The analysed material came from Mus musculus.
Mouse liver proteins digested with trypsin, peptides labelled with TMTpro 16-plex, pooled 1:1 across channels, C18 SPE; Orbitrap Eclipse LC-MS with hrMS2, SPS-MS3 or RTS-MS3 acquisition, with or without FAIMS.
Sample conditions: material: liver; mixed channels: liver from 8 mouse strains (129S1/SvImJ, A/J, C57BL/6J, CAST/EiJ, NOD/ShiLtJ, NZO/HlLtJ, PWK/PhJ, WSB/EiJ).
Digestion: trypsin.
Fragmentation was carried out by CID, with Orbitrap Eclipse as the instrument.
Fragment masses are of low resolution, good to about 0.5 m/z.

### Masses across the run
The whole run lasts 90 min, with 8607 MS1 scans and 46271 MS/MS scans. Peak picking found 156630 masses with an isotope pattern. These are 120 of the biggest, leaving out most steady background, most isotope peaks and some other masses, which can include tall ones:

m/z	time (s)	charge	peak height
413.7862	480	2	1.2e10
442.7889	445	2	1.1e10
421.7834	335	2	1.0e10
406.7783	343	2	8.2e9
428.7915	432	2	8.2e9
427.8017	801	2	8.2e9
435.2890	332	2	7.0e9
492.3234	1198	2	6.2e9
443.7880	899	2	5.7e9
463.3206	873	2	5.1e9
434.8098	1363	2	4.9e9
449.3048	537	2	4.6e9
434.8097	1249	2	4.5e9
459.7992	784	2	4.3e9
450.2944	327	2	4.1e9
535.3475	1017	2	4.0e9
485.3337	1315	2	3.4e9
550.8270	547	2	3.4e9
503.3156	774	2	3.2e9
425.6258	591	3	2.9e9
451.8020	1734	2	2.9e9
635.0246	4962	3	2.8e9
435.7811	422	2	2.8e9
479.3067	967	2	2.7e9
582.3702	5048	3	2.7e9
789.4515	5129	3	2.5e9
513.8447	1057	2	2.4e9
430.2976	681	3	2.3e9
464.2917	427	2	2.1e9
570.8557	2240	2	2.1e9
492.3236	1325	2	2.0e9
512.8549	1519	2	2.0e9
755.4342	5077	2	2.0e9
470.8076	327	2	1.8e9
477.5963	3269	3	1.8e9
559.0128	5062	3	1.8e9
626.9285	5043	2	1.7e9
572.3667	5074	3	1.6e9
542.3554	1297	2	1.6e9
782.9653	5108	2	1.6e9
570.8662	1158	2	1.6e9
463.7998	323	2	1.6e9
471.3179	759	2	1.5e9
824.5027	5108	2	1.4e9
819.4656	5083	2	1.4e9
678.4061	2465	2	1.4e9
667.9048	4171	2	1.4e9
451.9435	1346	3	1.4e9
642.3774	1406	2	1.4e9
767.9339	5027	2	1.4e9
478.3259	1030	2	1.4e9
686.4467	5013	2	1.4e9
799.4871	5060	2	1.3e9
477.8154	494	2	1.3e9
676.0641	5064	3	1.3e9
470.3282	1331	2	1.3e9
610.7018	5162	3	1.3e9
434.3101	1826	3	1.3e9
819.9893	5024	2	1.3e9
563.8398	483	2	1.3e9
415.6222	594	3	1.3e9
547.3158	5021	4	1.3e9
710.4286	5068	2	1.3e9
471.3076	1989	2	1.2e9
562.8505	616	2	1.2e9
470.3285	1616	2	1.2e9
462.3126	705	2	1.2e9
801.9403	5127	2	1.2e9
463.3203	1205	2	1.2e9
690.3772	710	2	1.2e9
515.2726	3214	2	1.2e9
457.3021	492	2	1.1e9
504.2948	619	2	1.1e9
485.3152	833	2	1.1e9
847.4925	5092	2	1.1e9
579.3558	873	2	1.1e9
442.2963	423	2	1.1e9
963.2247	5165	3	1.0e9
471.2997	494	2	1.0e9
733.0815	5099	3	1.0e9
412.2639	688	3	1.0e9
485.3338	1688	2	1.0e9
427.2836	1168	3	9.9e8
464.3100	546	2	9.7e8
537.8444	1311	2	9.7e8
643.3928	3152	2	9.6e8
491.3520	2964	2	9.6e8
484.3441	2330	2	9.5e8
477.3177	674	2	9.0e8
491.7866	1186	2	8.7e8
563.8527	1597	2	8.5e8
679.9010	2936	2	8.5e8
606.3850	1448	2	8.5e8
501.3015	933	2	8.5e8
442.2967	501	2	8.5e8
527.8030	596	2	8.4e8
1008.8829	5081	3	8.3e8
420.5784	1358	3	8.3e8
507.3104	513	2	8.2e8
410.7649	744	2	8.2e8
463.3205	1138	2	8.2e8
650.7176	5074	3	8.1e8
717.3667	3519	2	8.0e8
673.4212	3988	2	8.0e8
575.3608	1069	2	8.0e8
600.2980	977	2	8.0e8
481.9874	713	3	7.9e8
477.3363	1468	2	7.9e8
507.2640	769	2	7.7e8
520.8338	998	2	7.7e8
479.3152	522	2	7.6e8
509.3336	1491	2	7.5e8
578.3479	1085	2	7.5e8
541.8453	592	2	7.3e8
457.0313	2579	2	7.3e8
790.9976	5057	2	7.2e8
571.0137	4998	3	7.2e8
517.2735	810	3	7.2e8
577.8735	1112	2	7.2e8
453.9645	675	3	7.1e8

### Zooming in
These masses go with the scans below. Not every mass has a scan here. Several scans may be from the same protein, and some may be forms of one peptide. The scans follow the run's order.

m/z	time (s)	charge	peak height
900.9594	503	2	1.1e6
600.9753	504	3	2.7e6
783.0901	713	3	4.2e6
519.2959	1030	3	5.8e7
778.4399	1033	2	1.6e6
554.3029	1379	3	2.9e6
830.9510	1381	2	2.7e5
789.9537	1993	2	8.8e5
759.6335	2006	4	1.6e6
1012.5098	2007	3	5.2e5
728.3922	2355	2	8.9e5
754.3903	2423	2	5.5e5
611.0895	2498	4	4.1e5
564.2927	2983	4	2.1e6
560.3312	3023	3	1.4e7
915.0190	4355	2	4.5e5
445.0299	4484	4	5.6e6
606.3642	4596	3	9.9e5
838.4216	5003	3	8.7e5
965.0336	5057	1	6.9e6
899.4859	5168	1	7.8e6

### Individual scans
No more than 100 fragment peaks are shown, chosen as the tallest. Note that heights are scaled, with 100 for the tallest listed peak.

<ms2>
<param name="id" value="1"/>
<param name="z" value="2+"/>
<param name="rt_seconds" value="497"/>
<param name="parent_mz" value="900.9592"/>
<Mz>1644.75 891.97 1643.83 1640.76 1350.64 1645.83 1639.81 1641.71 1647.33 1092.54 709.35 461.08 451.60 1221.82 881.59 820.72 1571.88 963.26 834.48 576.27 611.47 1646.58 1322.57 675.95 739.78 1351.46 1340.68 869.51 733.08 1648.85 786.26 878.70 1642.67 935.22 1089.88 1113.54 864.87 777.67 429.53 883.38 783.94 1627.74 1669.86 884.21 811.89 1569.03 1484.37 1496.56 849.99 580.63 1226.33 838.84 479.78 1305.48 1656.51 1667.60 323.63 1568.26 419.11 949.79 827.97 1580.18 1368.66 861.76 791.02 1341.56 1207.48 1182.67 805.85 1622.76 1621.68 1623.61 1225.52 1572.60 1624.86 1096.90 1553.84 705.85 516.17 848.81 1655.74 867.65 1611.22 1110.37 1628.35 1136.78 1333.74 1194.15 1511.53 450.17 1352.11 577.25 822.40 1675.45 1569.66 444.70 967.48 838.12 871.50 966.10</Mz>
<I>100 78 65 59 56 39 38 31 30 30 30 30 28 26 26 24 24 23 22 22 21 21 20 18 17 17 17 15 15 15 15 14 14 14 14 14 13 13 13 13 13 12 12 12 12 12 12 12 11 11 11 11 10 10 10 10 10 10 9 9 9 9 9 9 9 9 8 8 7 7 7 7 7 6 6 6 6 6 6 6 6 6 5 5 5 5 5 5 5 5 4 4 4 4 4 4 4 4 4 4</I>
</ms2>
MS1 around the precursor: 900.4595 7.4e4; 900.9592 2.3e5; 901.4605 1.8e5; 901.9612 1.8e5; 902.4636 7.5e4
ID: (tmtpro)-RDEEEEEEK(tmtpro)
Estimated confidence: secure
Could also be: none
Source protein: Calnexin (Canx, P35564)
What each peak is: 576.27 is b2, 577.25 is b2+i, 580.63 is y2, 611.47 is b7^2, 675.95 is b8^2, 709.35 is y3, 834.48 is b4, 891.97 is p-18^2, 967.48 is y5, 1092.54 is b6, 1225.52 is y7, 1322.57 is y8-18 or a8, 1333.74 is b8-17, 1340.68 is y8, 1341.56 is y8+i, 1350.64 is b8, 1351.46 is b8+i

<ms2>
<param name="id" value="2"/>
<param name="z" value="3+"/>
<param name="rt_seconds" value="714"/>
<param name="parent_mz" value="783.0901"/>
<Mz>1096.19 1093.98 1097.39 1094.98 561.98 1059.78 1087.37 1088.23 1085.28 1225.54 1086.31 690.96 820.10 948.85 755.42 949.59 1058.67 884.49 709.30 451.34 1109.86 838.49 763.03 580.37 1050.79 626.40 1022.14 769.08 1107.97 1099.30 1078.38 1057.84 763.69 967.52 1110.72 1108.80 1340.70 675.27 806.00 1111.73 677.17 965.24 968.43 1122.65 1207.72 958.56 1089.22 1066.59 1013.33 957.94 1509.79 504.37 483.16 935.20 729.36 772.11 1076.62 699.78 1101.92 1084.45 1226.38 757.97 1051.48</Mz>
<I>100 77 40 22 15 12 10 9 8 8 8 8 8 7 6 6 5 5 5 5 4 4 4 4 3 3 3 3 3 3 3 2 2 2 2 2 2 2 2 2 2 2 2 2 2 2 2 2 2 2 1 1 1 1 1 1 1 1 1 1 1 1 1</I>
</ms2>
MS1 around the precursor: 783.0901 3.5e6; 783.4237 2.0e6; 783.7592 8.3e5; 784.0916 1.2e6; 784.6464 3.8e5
Against scan 1, this peptide measures about 546.34 Da heavier. Shared peaks include that scan's y2, y3, y5, y7 and y8. Shifted by that mass, divided by the ion's charge: scan 1's b2 to 1122.65 (b4 here), b7^2 to 884.49 (b9^2 here).
ID: (tmtpro)-NK(tmtpro)RDEEEEEEK(tmtpro)
Estimated confidence: secure
Could also be: none
Source protein: Calnexin (Canx, P35564)
What each peak is: 451.34 is y1, 561.98 is b4^2, 580.37 is y2, 626.40 is b5^2, 690.96 is b6^2, 709.30 is y3, 755.42 is b7^2, 820.10 is b8^2, 838.49 is y4, 884.49 is b9^2, 967.52 is y5, 1122.65 is b4, 1225.54 is y7, 1226.38 is y7+i, 1340.70 is y8, 1509.79 is b7

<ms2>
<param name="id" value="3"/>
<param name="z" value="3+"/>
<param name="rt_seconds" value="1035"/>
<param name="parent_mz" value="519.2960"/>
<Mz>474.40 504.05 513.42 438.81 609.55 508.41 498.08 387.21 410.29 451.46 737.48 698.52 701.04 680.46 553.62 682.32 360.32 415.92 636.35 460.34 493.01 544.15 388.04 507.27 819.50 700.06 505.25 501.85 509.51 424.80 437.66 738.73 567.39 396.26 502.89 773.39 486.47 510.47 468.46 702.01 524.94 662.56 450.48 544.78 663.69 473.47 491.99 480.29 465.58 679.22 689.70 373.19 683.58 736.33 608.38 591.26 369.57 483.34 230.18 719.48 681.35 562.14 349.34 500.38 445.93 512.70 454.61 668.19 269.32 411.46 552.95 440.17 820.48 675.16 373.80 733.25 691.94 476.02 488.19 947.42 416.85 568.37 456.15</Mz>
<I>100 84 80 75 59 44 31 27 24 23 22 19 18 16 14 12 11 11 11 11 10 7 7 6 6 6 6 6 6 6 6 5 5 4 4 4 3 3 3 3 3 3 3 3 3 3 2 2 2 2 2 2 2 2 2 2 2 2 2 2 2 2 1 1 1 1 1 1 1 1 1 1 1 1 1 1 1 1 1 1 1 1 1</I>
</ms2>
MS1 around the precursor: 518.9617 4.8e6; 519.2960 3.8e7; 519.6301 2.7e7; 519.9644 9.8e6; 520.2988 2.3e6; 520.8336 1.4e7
ID: (tmtpro)-YVS(fo)HGATGK(tmtpro)
Estimated confidence: probable
Could also be: none
Source protein: Argininosuccinate synthase (Ass1, P16460)
What each peak is: 360.32 is y5-18^2, 410.29 is b4^2, 438.81 is b5^2, 451.46 is y1, 468.46 is b1, 474.40 is b6^2, 508.41 is y2, 509.51 is y2+i, 513.42 is p-18^3, 524.94 is b7^2, 553.62 is b8^2, 567.39 is b2, 568.37 is b2+i, 609.55 is y3, 680.46 is y4, 681.35 is y4+i, 682.32 is b3, 737.48 is y5, 819.50 is b4, 820.48 is b4+i

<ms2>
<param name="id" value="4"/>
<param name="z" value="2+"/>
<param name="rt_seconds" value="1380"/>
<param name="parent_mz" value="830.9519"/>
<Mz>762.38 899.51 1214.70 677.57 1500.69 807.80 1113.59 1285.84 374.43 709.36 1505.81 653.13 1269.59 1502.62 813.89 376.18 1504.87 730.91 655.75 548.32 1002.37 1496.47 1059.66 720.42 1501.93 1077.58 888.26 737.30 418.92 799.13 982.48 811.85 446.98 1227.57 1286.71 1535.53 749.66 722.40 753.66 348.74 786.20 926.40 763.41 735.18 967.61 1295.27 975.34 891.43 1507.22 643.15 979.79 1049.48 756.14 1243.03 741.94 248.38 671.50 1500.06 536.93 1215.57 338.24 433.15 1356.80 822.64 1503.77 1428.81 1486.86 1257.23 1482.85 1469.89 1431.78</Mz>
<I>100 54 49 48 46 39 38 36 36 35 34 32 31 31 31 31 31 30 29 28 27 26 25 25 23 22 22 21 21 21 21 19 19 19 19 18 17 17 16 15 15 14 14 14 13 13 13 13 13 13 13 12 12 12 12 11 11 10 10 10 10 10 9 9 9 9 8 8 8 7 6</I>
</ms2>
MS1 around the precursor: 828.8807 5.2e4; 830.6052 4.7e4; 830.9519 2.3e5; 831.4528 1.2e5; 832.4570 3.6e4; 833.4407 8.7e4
ID: (tmtpro)-AAHSIDTLGSASAR
Estimated confidence: secure
Could also be: none
Source protein: Acyl-CoA dehydrogenase family member 11 (Acad11, Q80XL6)
What each peak is: 376.18 is b1, 548.32 is y6, 671.50 is b4, 762.38 is y8, 763.41 is y8+i, 899.51 is b6, 982.48 is b7-18, 1077.58 is y11, 1113.59 is b8, 1214.70 is y12, 1215.57 is y12+i, 1285.84 is y13, 1286.71 is y13+i, 1469.89 is b13-17, 1486.86 is b13

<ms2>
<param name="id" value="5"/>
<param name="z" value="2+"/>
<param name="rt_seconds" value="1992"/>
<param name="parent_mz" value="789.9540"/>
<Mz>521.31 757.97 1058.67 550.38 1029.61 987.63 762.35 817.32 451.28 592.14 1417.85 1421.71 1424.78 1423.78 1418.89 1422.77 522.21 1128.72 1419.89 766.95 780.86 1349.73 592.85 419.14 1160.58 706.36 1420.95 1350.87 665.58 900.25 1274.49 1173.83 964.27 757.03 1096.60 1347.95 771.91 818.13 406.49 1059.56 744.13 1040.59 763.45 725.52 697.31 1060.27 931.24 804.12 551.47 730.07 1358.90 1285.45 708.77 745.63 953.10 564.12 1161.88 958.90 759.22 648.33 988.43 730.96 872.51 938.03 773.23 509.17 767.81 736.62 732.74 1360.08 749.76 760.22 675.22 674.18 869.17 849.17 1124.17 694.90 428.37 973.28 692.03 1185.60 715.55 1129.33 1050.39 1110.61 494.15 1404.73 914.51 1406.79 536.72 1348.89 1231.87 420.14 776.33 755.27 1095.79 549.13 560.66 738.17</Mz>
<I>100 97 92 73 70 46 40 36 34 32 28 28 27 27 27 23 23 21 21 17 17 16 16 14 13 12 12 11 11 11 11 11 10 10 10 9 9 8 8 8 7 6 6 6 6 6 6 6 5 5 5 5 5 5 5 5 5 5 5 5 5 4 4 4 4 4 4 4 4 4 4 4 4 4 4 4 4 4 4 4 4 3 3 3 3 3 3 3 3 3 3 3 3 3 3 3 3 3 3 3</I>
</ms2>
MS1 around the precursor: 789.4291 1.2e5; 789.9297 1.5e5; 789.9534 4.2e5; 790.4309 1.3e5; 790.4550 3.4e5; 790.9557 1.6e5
ID: (tmtpro)-TDAPQPDVK(tmtpro)
Estimated confidence: secure
Could also be: none
Source protein: Calnexin (Canx, P35564)
What each peak is: 406.49 is b1, 451.28 is y1, 521.31 is b2, 522.21 is b2+i, 550.38 is y2, 551.47 is y2+i, 592.14 is b3, 648.33 is y3-17, 665.58 is y3, 762.35 is y4, 763.45 is y4+i, 780.86 is p-18^2, 817.32 is b5, 818.13 is b5+i, 872.51 is y5-18, 914.51 is b6, 987.63 is y6, 1029.61 is b7, 1040.59 is y7-18, 1058.67 is y7, 1059.56 is y7+i, 1110.61 is b8-18, 1128.72 is b8, 1173.83 is y8

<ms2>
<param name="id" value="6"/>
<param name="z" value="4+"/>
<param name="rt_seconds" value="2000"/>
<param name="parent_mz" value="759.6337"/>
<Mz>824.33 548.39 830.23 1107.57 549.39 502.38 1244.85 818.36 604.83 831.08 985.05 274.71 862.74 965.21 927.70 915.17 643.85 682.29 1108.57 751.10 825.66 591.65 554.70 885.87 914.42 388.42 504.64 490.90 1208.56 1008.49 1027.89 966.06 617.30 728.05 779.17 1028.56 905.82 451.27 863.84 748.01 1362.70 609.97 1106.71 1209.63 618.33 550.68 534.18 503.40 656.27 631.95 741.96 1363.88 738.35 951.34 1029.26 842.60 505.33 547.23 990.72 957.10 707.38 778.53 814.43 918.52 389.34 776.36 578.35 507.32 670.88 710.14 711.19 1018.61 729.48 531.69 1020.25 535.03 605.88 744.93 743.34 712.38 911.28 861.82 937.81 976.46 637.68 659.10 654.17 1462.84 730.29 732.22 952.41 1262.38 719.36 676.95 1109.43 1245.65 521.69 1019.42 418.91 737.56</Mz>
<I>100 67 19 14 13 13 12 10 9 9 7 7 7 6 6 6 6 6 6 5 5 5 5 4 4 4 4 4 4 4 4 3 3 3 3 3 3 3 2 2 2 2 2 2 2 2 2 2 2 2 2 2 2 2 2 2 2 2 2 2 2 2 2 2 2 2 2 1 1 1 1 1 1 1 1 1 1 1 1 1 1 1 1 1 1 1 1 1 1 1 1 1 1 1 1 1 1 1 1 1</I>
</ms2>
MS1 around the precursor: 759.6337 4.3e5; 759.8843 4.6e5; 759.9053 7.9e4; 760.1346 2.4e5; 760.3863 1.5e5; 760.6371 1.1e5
ID: (tmtpro)-SDAEEDGVTGSQDEEDSK(tmtpro)PK(tmtpro)
Estimated confidence: secure
Could also be: none
Source protein: Calnexin (Canx, P35564)
What each peak is: 274.71 is y2^2, 451.27 is y1, 490.90 is y3^2, 548.39 is y2, 549.39 is y2+i, 604.83 is b9^2, 818.36 is b5-18, 914.42 is y11^2, 951.34 is b6, 952.41 is b6+i, 965.21 is y12^2, 985.05 is b16^2, 1008.49 is b7, 1028.56 is b17^2, 1107.57 is b8, 1108.57 is b8+i, 1208.56 is b9, 1209.63 is b9+i, 1244.85 is b18^2

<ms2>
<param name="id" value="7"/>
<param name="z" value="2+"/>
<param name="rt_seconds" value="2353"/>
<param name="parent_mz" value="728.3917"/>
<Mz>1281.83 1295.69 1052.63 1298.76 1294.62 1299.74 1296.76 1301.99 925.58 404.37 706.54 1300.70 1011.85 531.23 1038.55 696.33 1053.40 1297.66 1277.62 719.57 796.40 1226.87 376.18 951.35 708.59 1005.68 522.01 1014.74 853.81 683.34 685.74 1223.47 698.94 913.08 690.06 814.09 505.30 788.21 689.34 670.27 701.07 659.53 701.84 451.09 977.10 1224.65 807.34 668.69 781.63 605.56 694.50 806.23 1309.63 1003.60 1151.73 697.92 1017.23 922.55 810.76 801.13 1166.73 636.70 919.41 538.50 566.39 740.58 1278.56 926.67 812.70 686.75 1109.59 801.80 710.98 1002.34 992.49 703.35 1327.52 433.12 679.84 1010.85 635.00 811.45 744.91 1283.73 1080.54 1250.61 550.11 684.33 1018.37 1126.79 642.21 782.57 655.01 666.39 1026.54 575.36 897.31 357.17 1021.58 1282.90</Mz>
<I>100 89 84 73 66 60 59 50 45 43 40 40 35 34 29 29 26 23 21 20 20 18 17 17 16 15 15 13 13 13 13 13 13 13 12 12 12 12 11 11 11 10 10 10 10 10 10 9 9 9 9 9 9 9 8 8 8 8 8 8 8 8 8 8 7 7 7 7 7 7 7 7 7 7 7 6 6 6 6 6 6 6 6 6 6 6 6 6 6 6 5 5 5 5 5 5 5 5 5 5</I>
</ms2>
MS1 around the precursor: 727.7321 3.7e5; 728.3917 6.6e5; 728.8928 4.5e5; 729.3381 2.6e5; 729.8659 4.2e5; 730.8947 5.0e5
ID: (tmtpro)-VTYQELQDR
Estimated confidence: secure
Could also be: none
Source protein: Epiplakin (Eppk1, Q8R0W0)
What each peak is: 376.18 is a1, 404.37 is b1, 505.30 is b2, 531.23 is y4, 719.57 is p-18^2, 788.21 is y6, 796.40 is b4, 925.58 is b5, 926.67 is b5+i, 951.35 is y7, 1021.58 is b6-17, 1038.55 is b6, 1052.63 is y8, 1166.73 is b7, 1281.83 is b8, 1282.90 is b8+i

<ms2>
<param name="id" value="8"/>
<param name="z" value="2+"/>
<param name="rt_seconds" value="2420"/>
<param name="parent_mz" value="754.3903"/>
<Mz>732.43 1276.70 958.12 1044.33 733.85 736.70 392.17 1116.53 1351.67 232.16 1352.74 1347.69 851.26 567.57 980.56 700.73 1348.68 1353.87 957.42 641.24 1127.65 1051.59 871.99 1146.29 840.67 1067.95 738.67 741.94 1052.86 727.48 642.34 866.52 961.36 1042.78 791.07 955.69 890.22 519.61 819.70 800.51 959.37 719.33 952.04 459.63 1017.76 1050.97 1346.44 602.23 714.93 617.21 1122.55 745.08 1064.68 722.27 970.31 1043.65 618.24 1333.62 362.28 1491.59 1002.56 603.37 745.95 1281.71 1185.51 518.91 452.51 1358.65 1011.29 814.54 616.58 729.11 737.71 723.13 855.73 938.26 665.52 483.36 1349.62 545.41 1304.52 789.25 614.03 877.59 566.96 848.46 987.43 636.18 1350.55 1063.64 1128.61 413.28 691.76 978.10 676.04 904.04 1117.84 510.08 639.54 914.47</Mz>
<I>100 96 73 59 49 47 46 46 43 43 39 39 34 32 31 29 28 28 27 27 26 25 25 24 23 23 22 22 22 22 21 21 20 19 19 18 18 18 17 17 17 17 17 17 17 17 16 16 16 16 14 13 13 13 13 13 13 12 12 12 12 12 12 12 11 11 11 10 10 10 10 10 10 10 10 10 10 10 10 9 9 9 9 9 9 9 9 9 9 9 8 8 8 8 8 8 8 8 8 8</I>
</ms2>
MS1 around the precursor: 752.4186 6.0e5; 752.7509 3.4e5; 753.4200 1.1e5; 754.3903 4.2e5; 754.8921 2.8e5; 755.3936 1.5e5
ID: (tmtpro)-SPETFPTPDGR
Estimated confidence: secure
Could also be: none
Source protein: Epiplakin (Eppk1, Q8R0W0)
What each peak is: 232.16 is y2, 392.17 is b1, 510.08 is y9^2, 545.41 is y5, 719.33 is b4, 789.25 is y7, 848.46 is b5-18, 866.52 is b5, 1064.68 is b7, 1116.53 is y10, 1276.70 is b9, 1333.62 is b10

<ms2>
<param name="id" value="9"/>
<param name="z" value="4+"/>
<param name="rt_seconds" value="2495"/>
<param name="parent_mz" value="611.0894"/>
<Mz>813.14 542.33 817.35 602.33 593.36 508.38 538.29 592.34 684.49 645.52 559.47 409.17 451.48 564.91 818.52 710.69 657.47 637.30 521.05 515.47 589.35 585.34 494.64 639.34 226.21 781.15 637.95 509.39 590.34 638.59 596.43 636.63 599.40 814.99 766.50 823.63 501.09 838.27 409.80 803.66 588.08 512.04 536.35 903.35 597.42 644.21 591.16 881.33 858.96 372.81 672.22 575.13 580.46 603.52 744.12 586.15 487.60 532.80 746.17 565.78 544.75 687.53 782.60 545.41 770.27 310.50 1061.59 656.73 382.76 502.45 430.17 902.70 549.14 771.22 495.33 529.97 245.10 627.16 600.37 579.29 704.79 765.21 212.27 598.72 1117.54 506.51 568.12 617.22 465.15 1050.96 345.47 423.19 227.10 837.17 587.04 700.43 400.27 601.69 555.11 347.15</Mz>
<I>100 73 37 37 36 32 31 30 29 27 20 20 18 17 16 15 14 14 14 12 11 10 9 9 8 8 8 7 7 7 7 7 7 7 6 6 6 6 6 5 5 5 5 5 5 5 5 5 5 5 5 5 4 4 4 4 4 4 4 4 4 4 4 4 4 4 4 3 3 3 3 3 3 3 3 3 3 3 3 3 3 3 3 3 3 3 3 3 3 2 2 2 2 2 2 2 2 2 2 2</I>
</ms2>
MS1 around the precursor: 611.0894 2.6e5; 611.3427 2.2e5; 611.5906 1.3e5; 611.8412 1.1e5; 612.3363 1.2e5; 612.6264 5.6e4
Compared with scan 5, the neutral mass is about 862.44 Da heavier. Recurring here: scan 5's b3, b5 and y1.
ID: (tmtpro)-TDAPQPDVK(tmtpro)DEEGK(tmtpro)
Estimated confidence: secure
Could also be: none
Source protein: Calnexin (Canx, P35564)
What each peak is: 226.21 is y1^2, 409.17 is b5^2, 451.48 is y1, 508.38 is y2, 509.39 is y2+i, 515.47 is b7^2, 542.33 is y9^3, 564.91 is b8^2, 585.34 is y10^3, 592.34 is b3, 637.30 is y3, 657.47 is y6^2, 766.50 is y4, 781.15 is b9^2, 813.14 is y9^2, 817.35 is b5, 818.52 is b5+i, 881.33 is y5

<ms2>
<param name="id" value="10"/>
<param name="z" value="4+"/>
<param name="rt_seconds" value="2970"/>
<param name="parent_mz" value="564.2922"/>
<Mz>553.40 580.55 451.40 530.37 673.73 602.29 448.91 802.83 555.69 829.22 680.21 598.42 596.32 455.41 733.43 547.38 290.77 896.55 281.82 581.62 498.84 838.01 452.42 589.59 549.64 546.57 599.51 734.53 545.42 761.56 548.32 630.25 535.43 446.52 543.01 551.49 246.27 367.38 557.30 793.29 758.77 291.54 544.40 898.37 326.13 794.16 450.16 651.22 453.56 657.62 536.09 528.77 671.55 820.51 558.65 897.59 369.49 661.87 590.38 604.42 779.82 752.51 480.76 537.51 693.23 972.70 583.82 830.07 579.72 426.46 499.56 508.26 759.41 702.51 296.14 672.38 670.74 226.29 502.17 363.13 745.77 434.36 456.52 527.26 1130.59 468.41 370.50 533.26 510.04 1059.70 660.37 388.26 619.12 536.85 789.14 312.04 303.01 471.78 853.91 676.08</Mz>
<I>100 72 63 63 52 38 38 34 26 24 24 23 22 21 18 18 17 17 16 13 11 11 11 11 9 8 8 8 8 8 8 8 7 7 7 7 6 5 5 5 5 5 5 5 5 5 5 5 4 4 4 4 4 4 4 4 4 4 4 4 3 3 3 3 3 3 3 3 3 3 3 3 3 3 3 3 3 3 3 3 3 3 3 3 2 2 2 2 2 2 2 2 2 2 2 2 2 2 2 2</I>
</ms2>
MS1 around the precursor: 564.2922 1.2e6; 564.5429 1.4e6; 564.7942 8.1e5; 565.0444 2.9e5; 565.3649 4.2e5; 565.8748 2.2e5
ID: (tmtpro)-EVAEYYAQSGNSAEK(tmtpro)
Estimated confidence: secure
Could also be: none
Source protein: Acyl-CoA dehydrogenase family member 11 (Acad11, Q80XL6)
What each peak is: 290.77 is y2^2, 448.91 is b5^2, 451.40 is y1, 452.42 is y1+i, 455.41 is y6^2, 498.84 is y7^2, 530.37 is b6^2, 580.55 is y2, 581.62 is y2+i, 589.59 is y9-18^2, 598.42 is y9^2, 604.42 is b3, 673.73 is b9^2, 680.21 is y10^2, 733.43 is b4, 734.53 is b4+i, 802.83 is b12^2, 829.22 is b13-18^2, 838.01 is b13^2, 896.55 is b5, 897.59 is b5+i, 1059.70 is b6, 1130.59 is b7

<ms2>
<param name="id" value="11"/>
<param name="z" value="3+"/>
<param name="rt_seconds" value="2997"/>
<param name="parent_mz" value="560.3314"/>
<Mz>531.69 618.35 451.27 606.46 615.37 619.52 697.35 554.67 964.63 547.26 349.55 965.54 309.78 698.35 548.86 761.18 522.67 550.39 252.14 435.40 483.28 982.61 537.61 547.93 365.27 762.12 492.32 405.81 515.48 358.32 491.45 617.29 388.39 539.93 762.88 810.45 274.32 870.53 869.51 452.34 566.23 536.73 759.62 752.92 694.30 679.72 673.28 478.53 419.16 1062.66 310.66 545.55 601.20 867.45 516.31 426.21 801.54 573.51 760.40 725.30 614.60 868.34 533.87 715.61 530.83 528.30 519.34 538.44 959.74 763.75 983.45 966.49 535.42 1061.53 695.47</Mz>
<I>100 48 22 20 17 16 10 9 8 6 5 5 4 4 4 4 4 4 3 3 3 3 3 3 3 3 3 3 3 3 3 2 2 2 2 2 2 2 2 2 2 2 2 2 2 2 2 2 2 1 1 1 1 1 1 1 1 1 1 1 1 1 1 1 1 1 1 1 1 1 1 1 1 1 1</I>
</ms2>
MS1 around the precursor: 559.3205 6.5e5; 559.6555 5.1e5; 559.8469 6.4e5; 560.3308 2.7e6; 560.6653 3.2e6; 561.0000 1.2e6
ID: (tmtpro)-NQAPPGLYT(-h2o)K(tmtpro)
Estimated confidence: probable
Could also be: none
Source protein: Argininosuccinate synthase (Ass1, P16460)
What each peak is: 405.81 is y4^2, 435.40 is b6^2, 451.27 is y1, 452.34 is y1+i, 531.69 is y7^2, 547.26 is b2, 554.67 is p-18^3, 618.35 is b3, 619.52 is b3+i, 697.35 is y3, 810.45 is y4, 964.63 is y6, 982.61 is b7, 983.45 is b7+i

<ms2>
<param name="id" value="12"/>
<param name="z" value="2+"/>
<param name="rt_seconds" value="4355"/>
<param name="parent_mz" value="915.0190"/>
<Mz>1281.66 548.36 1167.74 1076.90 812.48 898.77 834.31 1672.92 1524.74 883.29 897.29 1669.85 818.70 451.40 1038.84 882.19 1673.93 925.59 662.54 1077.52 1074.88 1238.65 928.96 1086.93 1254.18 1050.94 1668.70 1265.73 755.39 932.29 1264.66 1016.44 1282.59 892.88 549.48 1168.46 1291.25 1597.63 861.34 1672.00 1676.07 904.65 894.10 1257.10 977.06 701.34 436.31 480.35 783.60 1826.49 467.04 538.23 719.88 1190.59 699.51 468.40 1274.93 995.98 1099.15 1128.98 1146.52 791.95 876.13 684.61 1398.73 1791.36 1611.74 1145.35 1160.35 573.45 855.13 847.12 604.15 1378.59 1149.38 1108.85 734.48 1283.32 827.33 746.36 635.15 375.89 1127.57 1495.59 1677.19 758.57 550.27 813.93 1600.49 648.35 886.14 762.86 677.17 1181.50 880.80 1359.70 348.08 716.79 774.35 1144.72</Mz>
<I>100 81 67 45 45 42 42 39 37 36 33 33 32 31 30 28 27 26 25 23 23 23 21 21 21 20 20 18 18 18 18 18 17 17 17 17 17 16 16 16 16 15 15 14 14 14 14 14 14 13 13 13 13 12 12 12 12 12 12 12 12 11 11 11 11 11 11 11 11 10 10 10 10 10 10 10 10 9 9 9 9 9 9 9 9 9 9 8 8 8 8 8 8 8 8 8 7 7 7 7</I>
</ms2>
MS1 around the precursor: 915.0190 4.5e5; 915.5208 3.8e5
ID: (tmtpro)-SYEAGILENPK(tmtpro)
Estimated confidence: secure
Could also be: none
Source protein: Argininosuccinate synthase (Ass1, P16460)
What each peak is: 451.40 is y1, 548.36 is y2, 549.48 is y2+i, 573.45 is y8^2, 662.54 is y3, 755.39 is b4, 812.48 is b5, 904.65 is y5, 925.59 is b6, 1038.84 is b7, 1074.88 is y7, 1167.74 is b8, 1264.66 is b9-17, 1274.93 is y9, 1281.66 is b9, 1282.59 is b9+i

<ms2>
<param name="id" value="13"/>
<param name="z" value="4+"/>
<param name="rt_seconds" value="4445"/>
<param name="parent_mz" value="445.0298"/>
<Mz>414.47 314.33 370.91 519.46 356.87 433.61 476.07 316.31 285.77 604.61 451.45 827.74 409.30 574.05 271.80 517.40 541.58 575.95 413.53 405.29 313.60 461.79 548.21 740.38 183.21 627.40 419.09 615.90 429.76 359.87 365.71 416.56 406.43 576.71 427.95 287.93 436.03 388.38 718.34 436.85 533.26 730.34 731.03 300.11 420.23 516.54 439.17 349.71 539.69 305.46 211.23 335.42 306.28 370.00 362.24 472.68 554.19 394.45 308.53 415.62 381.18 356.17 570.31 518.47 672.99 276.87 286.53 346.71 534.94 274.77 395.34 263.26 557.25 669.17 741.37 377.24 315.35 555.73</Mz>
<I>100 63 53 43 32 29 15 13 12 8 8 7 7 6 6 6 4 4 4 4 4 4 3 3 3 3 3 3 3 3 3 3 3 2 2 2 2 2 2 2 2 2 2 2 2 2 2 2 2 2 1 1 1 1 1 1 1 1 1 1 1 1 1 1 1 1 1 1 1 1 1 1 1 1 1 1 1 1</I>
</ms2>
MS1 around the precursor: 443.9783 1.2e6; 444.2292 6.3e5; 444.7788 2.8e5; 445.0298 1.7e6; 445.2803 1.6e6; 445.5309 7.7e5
ID: (tmtpro)-QHGIPIPVT(-h2o)PK(tmtpro)
Estimated confidence: probable
Could also be: none
Source protein: Argininosuccinate synthase (Ass1, P16460)
What each peak is: 285.77 is b2^2, 314.33 is b3^2, 316.31 is y3^2, 370.91 is b4^2, 414.47 is y5^2, 433.61 is b1 or y1-18, 451.45 is y1, 476.07 is b6^2, 519.46 is y7^2, 574.05 is b8^2, 575.95 is y8^2, 604.61 is y9^2, 627.40 is b3, 827.74 is y5

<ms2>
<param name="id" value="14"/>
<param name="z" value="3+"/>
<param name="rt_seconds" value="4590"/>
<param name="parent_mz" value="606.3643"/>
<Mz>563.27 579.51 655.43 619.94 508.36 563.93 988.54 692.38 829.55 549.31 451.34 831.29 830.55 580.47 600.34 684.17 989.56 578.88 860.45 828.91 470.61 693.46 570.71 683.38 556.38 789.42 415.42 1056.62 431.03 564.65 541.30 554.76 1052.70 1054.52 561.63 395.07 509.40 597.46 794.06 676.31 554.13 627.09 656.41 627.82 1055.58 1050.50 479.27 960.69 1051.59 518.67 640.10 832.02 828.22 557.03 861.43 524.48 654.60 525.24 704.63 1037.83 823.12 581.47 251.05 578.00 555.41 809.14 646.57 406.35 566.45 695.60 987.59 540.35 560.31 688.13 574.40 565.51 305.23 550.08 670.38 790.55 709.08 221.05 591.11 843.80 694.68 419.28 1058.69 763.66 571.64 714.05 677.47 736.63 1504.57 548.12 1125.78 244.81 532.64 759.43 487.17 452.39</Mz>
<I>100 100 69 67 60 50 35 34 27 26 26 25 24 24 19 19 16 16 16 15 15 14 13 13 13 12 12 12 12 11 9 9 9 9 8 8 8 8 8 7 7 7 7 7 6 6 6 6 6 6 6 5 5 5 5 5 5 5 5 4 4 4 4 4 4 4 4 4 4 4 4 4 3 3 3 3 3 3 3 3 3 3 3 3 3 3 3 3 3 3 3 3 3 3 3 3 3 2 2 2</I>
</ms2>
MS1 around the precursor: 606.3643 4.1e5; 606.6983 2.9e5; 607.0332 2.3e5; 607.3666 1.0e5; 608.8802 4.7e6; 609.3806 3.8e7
ID: (tmtpro)-EELLAQHLAGK(tmtpro)
Estimated confidence: secure
Could also be: none
Source protein: Epiplakin (Eppk1, Q8R0W0)
What each peak is: 415.42 is y5^2, 431.03 is b5^2, 451.34 is y1, 452.39 is y1+i, 479.27 is y6^2, 508.36 is y2, 509.40 is y2+i, 554.76 is b7-17^2 or b7-18^2, 563.27 is b2 or b7^2, 579.51 is y3, 580.47 is y3+i, 600.34 is p-18^3, 619.94 is b8^2, 627.82 is y9^2, 655.43 is b9^2, 676.31 is b3, 677.47 is b3+i, 684.17 is b10^2 or y10-17^2, 692.38 is y4 or y10^2, 789.42 is b4, 790.55 is b4+i, 829.55 is y5, 860.45 is b5, 861.43 is b5+i, 988.54 is b6, 989.56 is b6+i

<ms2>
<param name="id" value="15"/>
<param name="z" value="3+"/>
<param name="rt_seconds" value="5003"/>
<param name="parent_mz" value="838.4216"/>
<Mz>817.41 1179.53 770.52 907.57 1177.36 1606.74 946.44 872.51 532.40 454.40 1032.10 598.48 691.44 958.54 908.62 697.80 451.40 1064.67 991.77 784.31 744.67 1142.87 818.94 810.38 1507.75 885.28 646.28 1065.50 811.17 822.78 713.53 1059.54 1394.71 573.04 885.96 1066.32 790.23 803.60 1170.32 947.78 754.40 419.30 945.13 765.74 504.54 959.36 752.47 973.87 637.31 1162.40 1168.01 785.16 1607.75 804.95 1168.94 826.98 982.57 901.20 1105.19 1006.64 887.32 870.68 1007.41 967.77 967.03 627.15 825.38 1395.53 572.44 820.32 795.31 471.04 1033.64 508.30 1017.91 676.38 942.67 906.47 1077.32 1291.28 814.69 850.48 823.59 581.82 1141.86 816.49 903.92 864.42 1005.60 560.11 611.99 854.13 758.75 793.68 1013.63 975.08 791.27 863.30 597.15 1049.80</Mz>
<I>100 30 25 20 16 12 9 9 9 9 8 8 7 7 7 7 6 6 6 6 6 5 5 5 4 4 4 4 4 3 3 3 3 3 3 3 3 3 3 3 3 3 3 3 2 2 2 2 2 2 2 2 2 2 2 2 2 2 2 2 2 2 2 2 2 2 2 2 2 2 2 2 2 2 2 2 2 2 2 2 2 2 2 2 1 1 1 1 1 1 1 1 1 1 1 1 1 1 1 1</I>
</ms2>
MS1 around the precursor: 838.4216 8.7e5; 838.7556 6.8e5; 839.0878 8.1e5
ID: (tmtpro)-NLPDSDSEECLVHGDFK(tmtpro)
Estimated confidence: secure
Could also be: none
Source protein: Acyl-CoA dehydrogenase family member 11 (Acad11, Q80XL6)
What each peak is: 419.30 is b1, 451.40 is y1, 454.40 is y5^2, 532.40 is b2, 598.48 is y2, 713.53 is y3, 752.47 is y4-18, 754.40 is b11^2, 770.52 is y4, 872.51 is b13^2, 901.20 is b14^2, 907.57 is y5, 908.62 is y5+i, 946.44 is b6, 958.54 is b15^2, 991.77 is y15^2, 1006.64 is y6, 1032.10 is b16^2, 1394.71 is b10, 1395.53 is b10+i, 1507.75 is b11, 1606.74 is b12, 1607.75 is b12+i

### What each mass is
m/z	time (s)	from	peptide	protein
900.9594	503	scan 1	(tmtpro)-RDEEEEEEK(tmtpro)	Canx
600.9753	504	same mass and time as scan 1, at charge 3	(tmtpro)-RDEEEEEEK(tmtpro)	Canx
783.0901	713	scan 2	(tmtpro)-NK(tmtpro)RDEEEEEEK(tmtpro)	Canx
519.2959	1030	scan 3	(tmtpro)-YVS(fo)HGATGK(tmtpro)	Ass1
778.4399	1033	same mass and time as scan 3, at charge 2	(tmtpro)-YVS(fo)HGATGK(tmtpro)	Ass1
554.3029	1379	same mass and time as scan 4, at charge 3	(tmtpro)-AAHSIDTLGSASAR	Acad11
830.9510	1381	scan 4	(tmtpro)-AAHSIDTLGSASAR	Acad11
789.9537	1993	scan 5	(tmtpro)-TDAPQPDVK(tmtpro)	Canx
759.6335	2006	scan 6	(tmtpro)-SDAEEDGVTGSQDEEDSK(tmtpro)PK(tmtpro)	Canx
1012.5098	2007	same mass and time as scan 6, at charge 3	(tmtpro)-SDAEEDGVTGSQDEEDSK(tmtpro)PK(tmtpro)	Canx
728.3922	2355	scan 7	(tmtpro)-VTYQELQDR	Eppk1
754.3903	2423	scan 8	(tmtpro)-SPETFPTPDGR	Eppk1
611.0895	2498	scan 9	(tmtpro)-TDAPQPDVK(tmtpro)DEEGK(tmtpro)	Canx
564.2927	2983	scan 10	(tmtpro)-EVAEYYAQSGNSAEK(tmtpro)	Acad11
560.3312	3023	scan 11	(tmtpro)-NQAPPGLYT(-h2o)K(tmtpro)	Ass1
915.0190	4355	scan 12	(tmtpro)-SYEAGILENPK(tmtpro)	Ass1
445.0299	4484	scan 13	(tmtpro)-QHGIPIPVT(-h2o)PK(tmtpro)	Ass1
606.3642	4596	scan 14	(tmtpro)-EELLAQHLAGK(tmtpro)	Eppk1
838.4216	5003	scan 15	(tmtpro)-NLPDSDSEECLVHGDFK(tmtpro)	Acad11
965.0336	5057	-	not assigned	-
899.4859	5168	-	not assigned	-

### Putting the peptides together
- Scans 1, 2, 5, 6 and 9: 5 peptides of Calnexin (Canx, P35564). These scans cover residues 518-531, 536-546 and 553-572 of its 591 residues.
- Scans 3, 11, 12 and 13: 4 peptides of Argininosuccinate synthase (Ass1, P16460). These scans cover residues 113-121, 166-176 and 189-209 of its 412 residues.
- Scans 4, 10 and 15: 3 peptides of Acyl-CoA dehydrogenase family member 11 (Acad11, Q80XL6). These scans cover residues 206-222, 399-413 and 690-703 of its 779 residues.
- Scans 7, 8 and 14: 3 peptides of Epiplakin (Eppk1, Q8R0W0). These scans cover residues 1088-1098, 2071-2079 and 2661-2671 of its 6548 residues.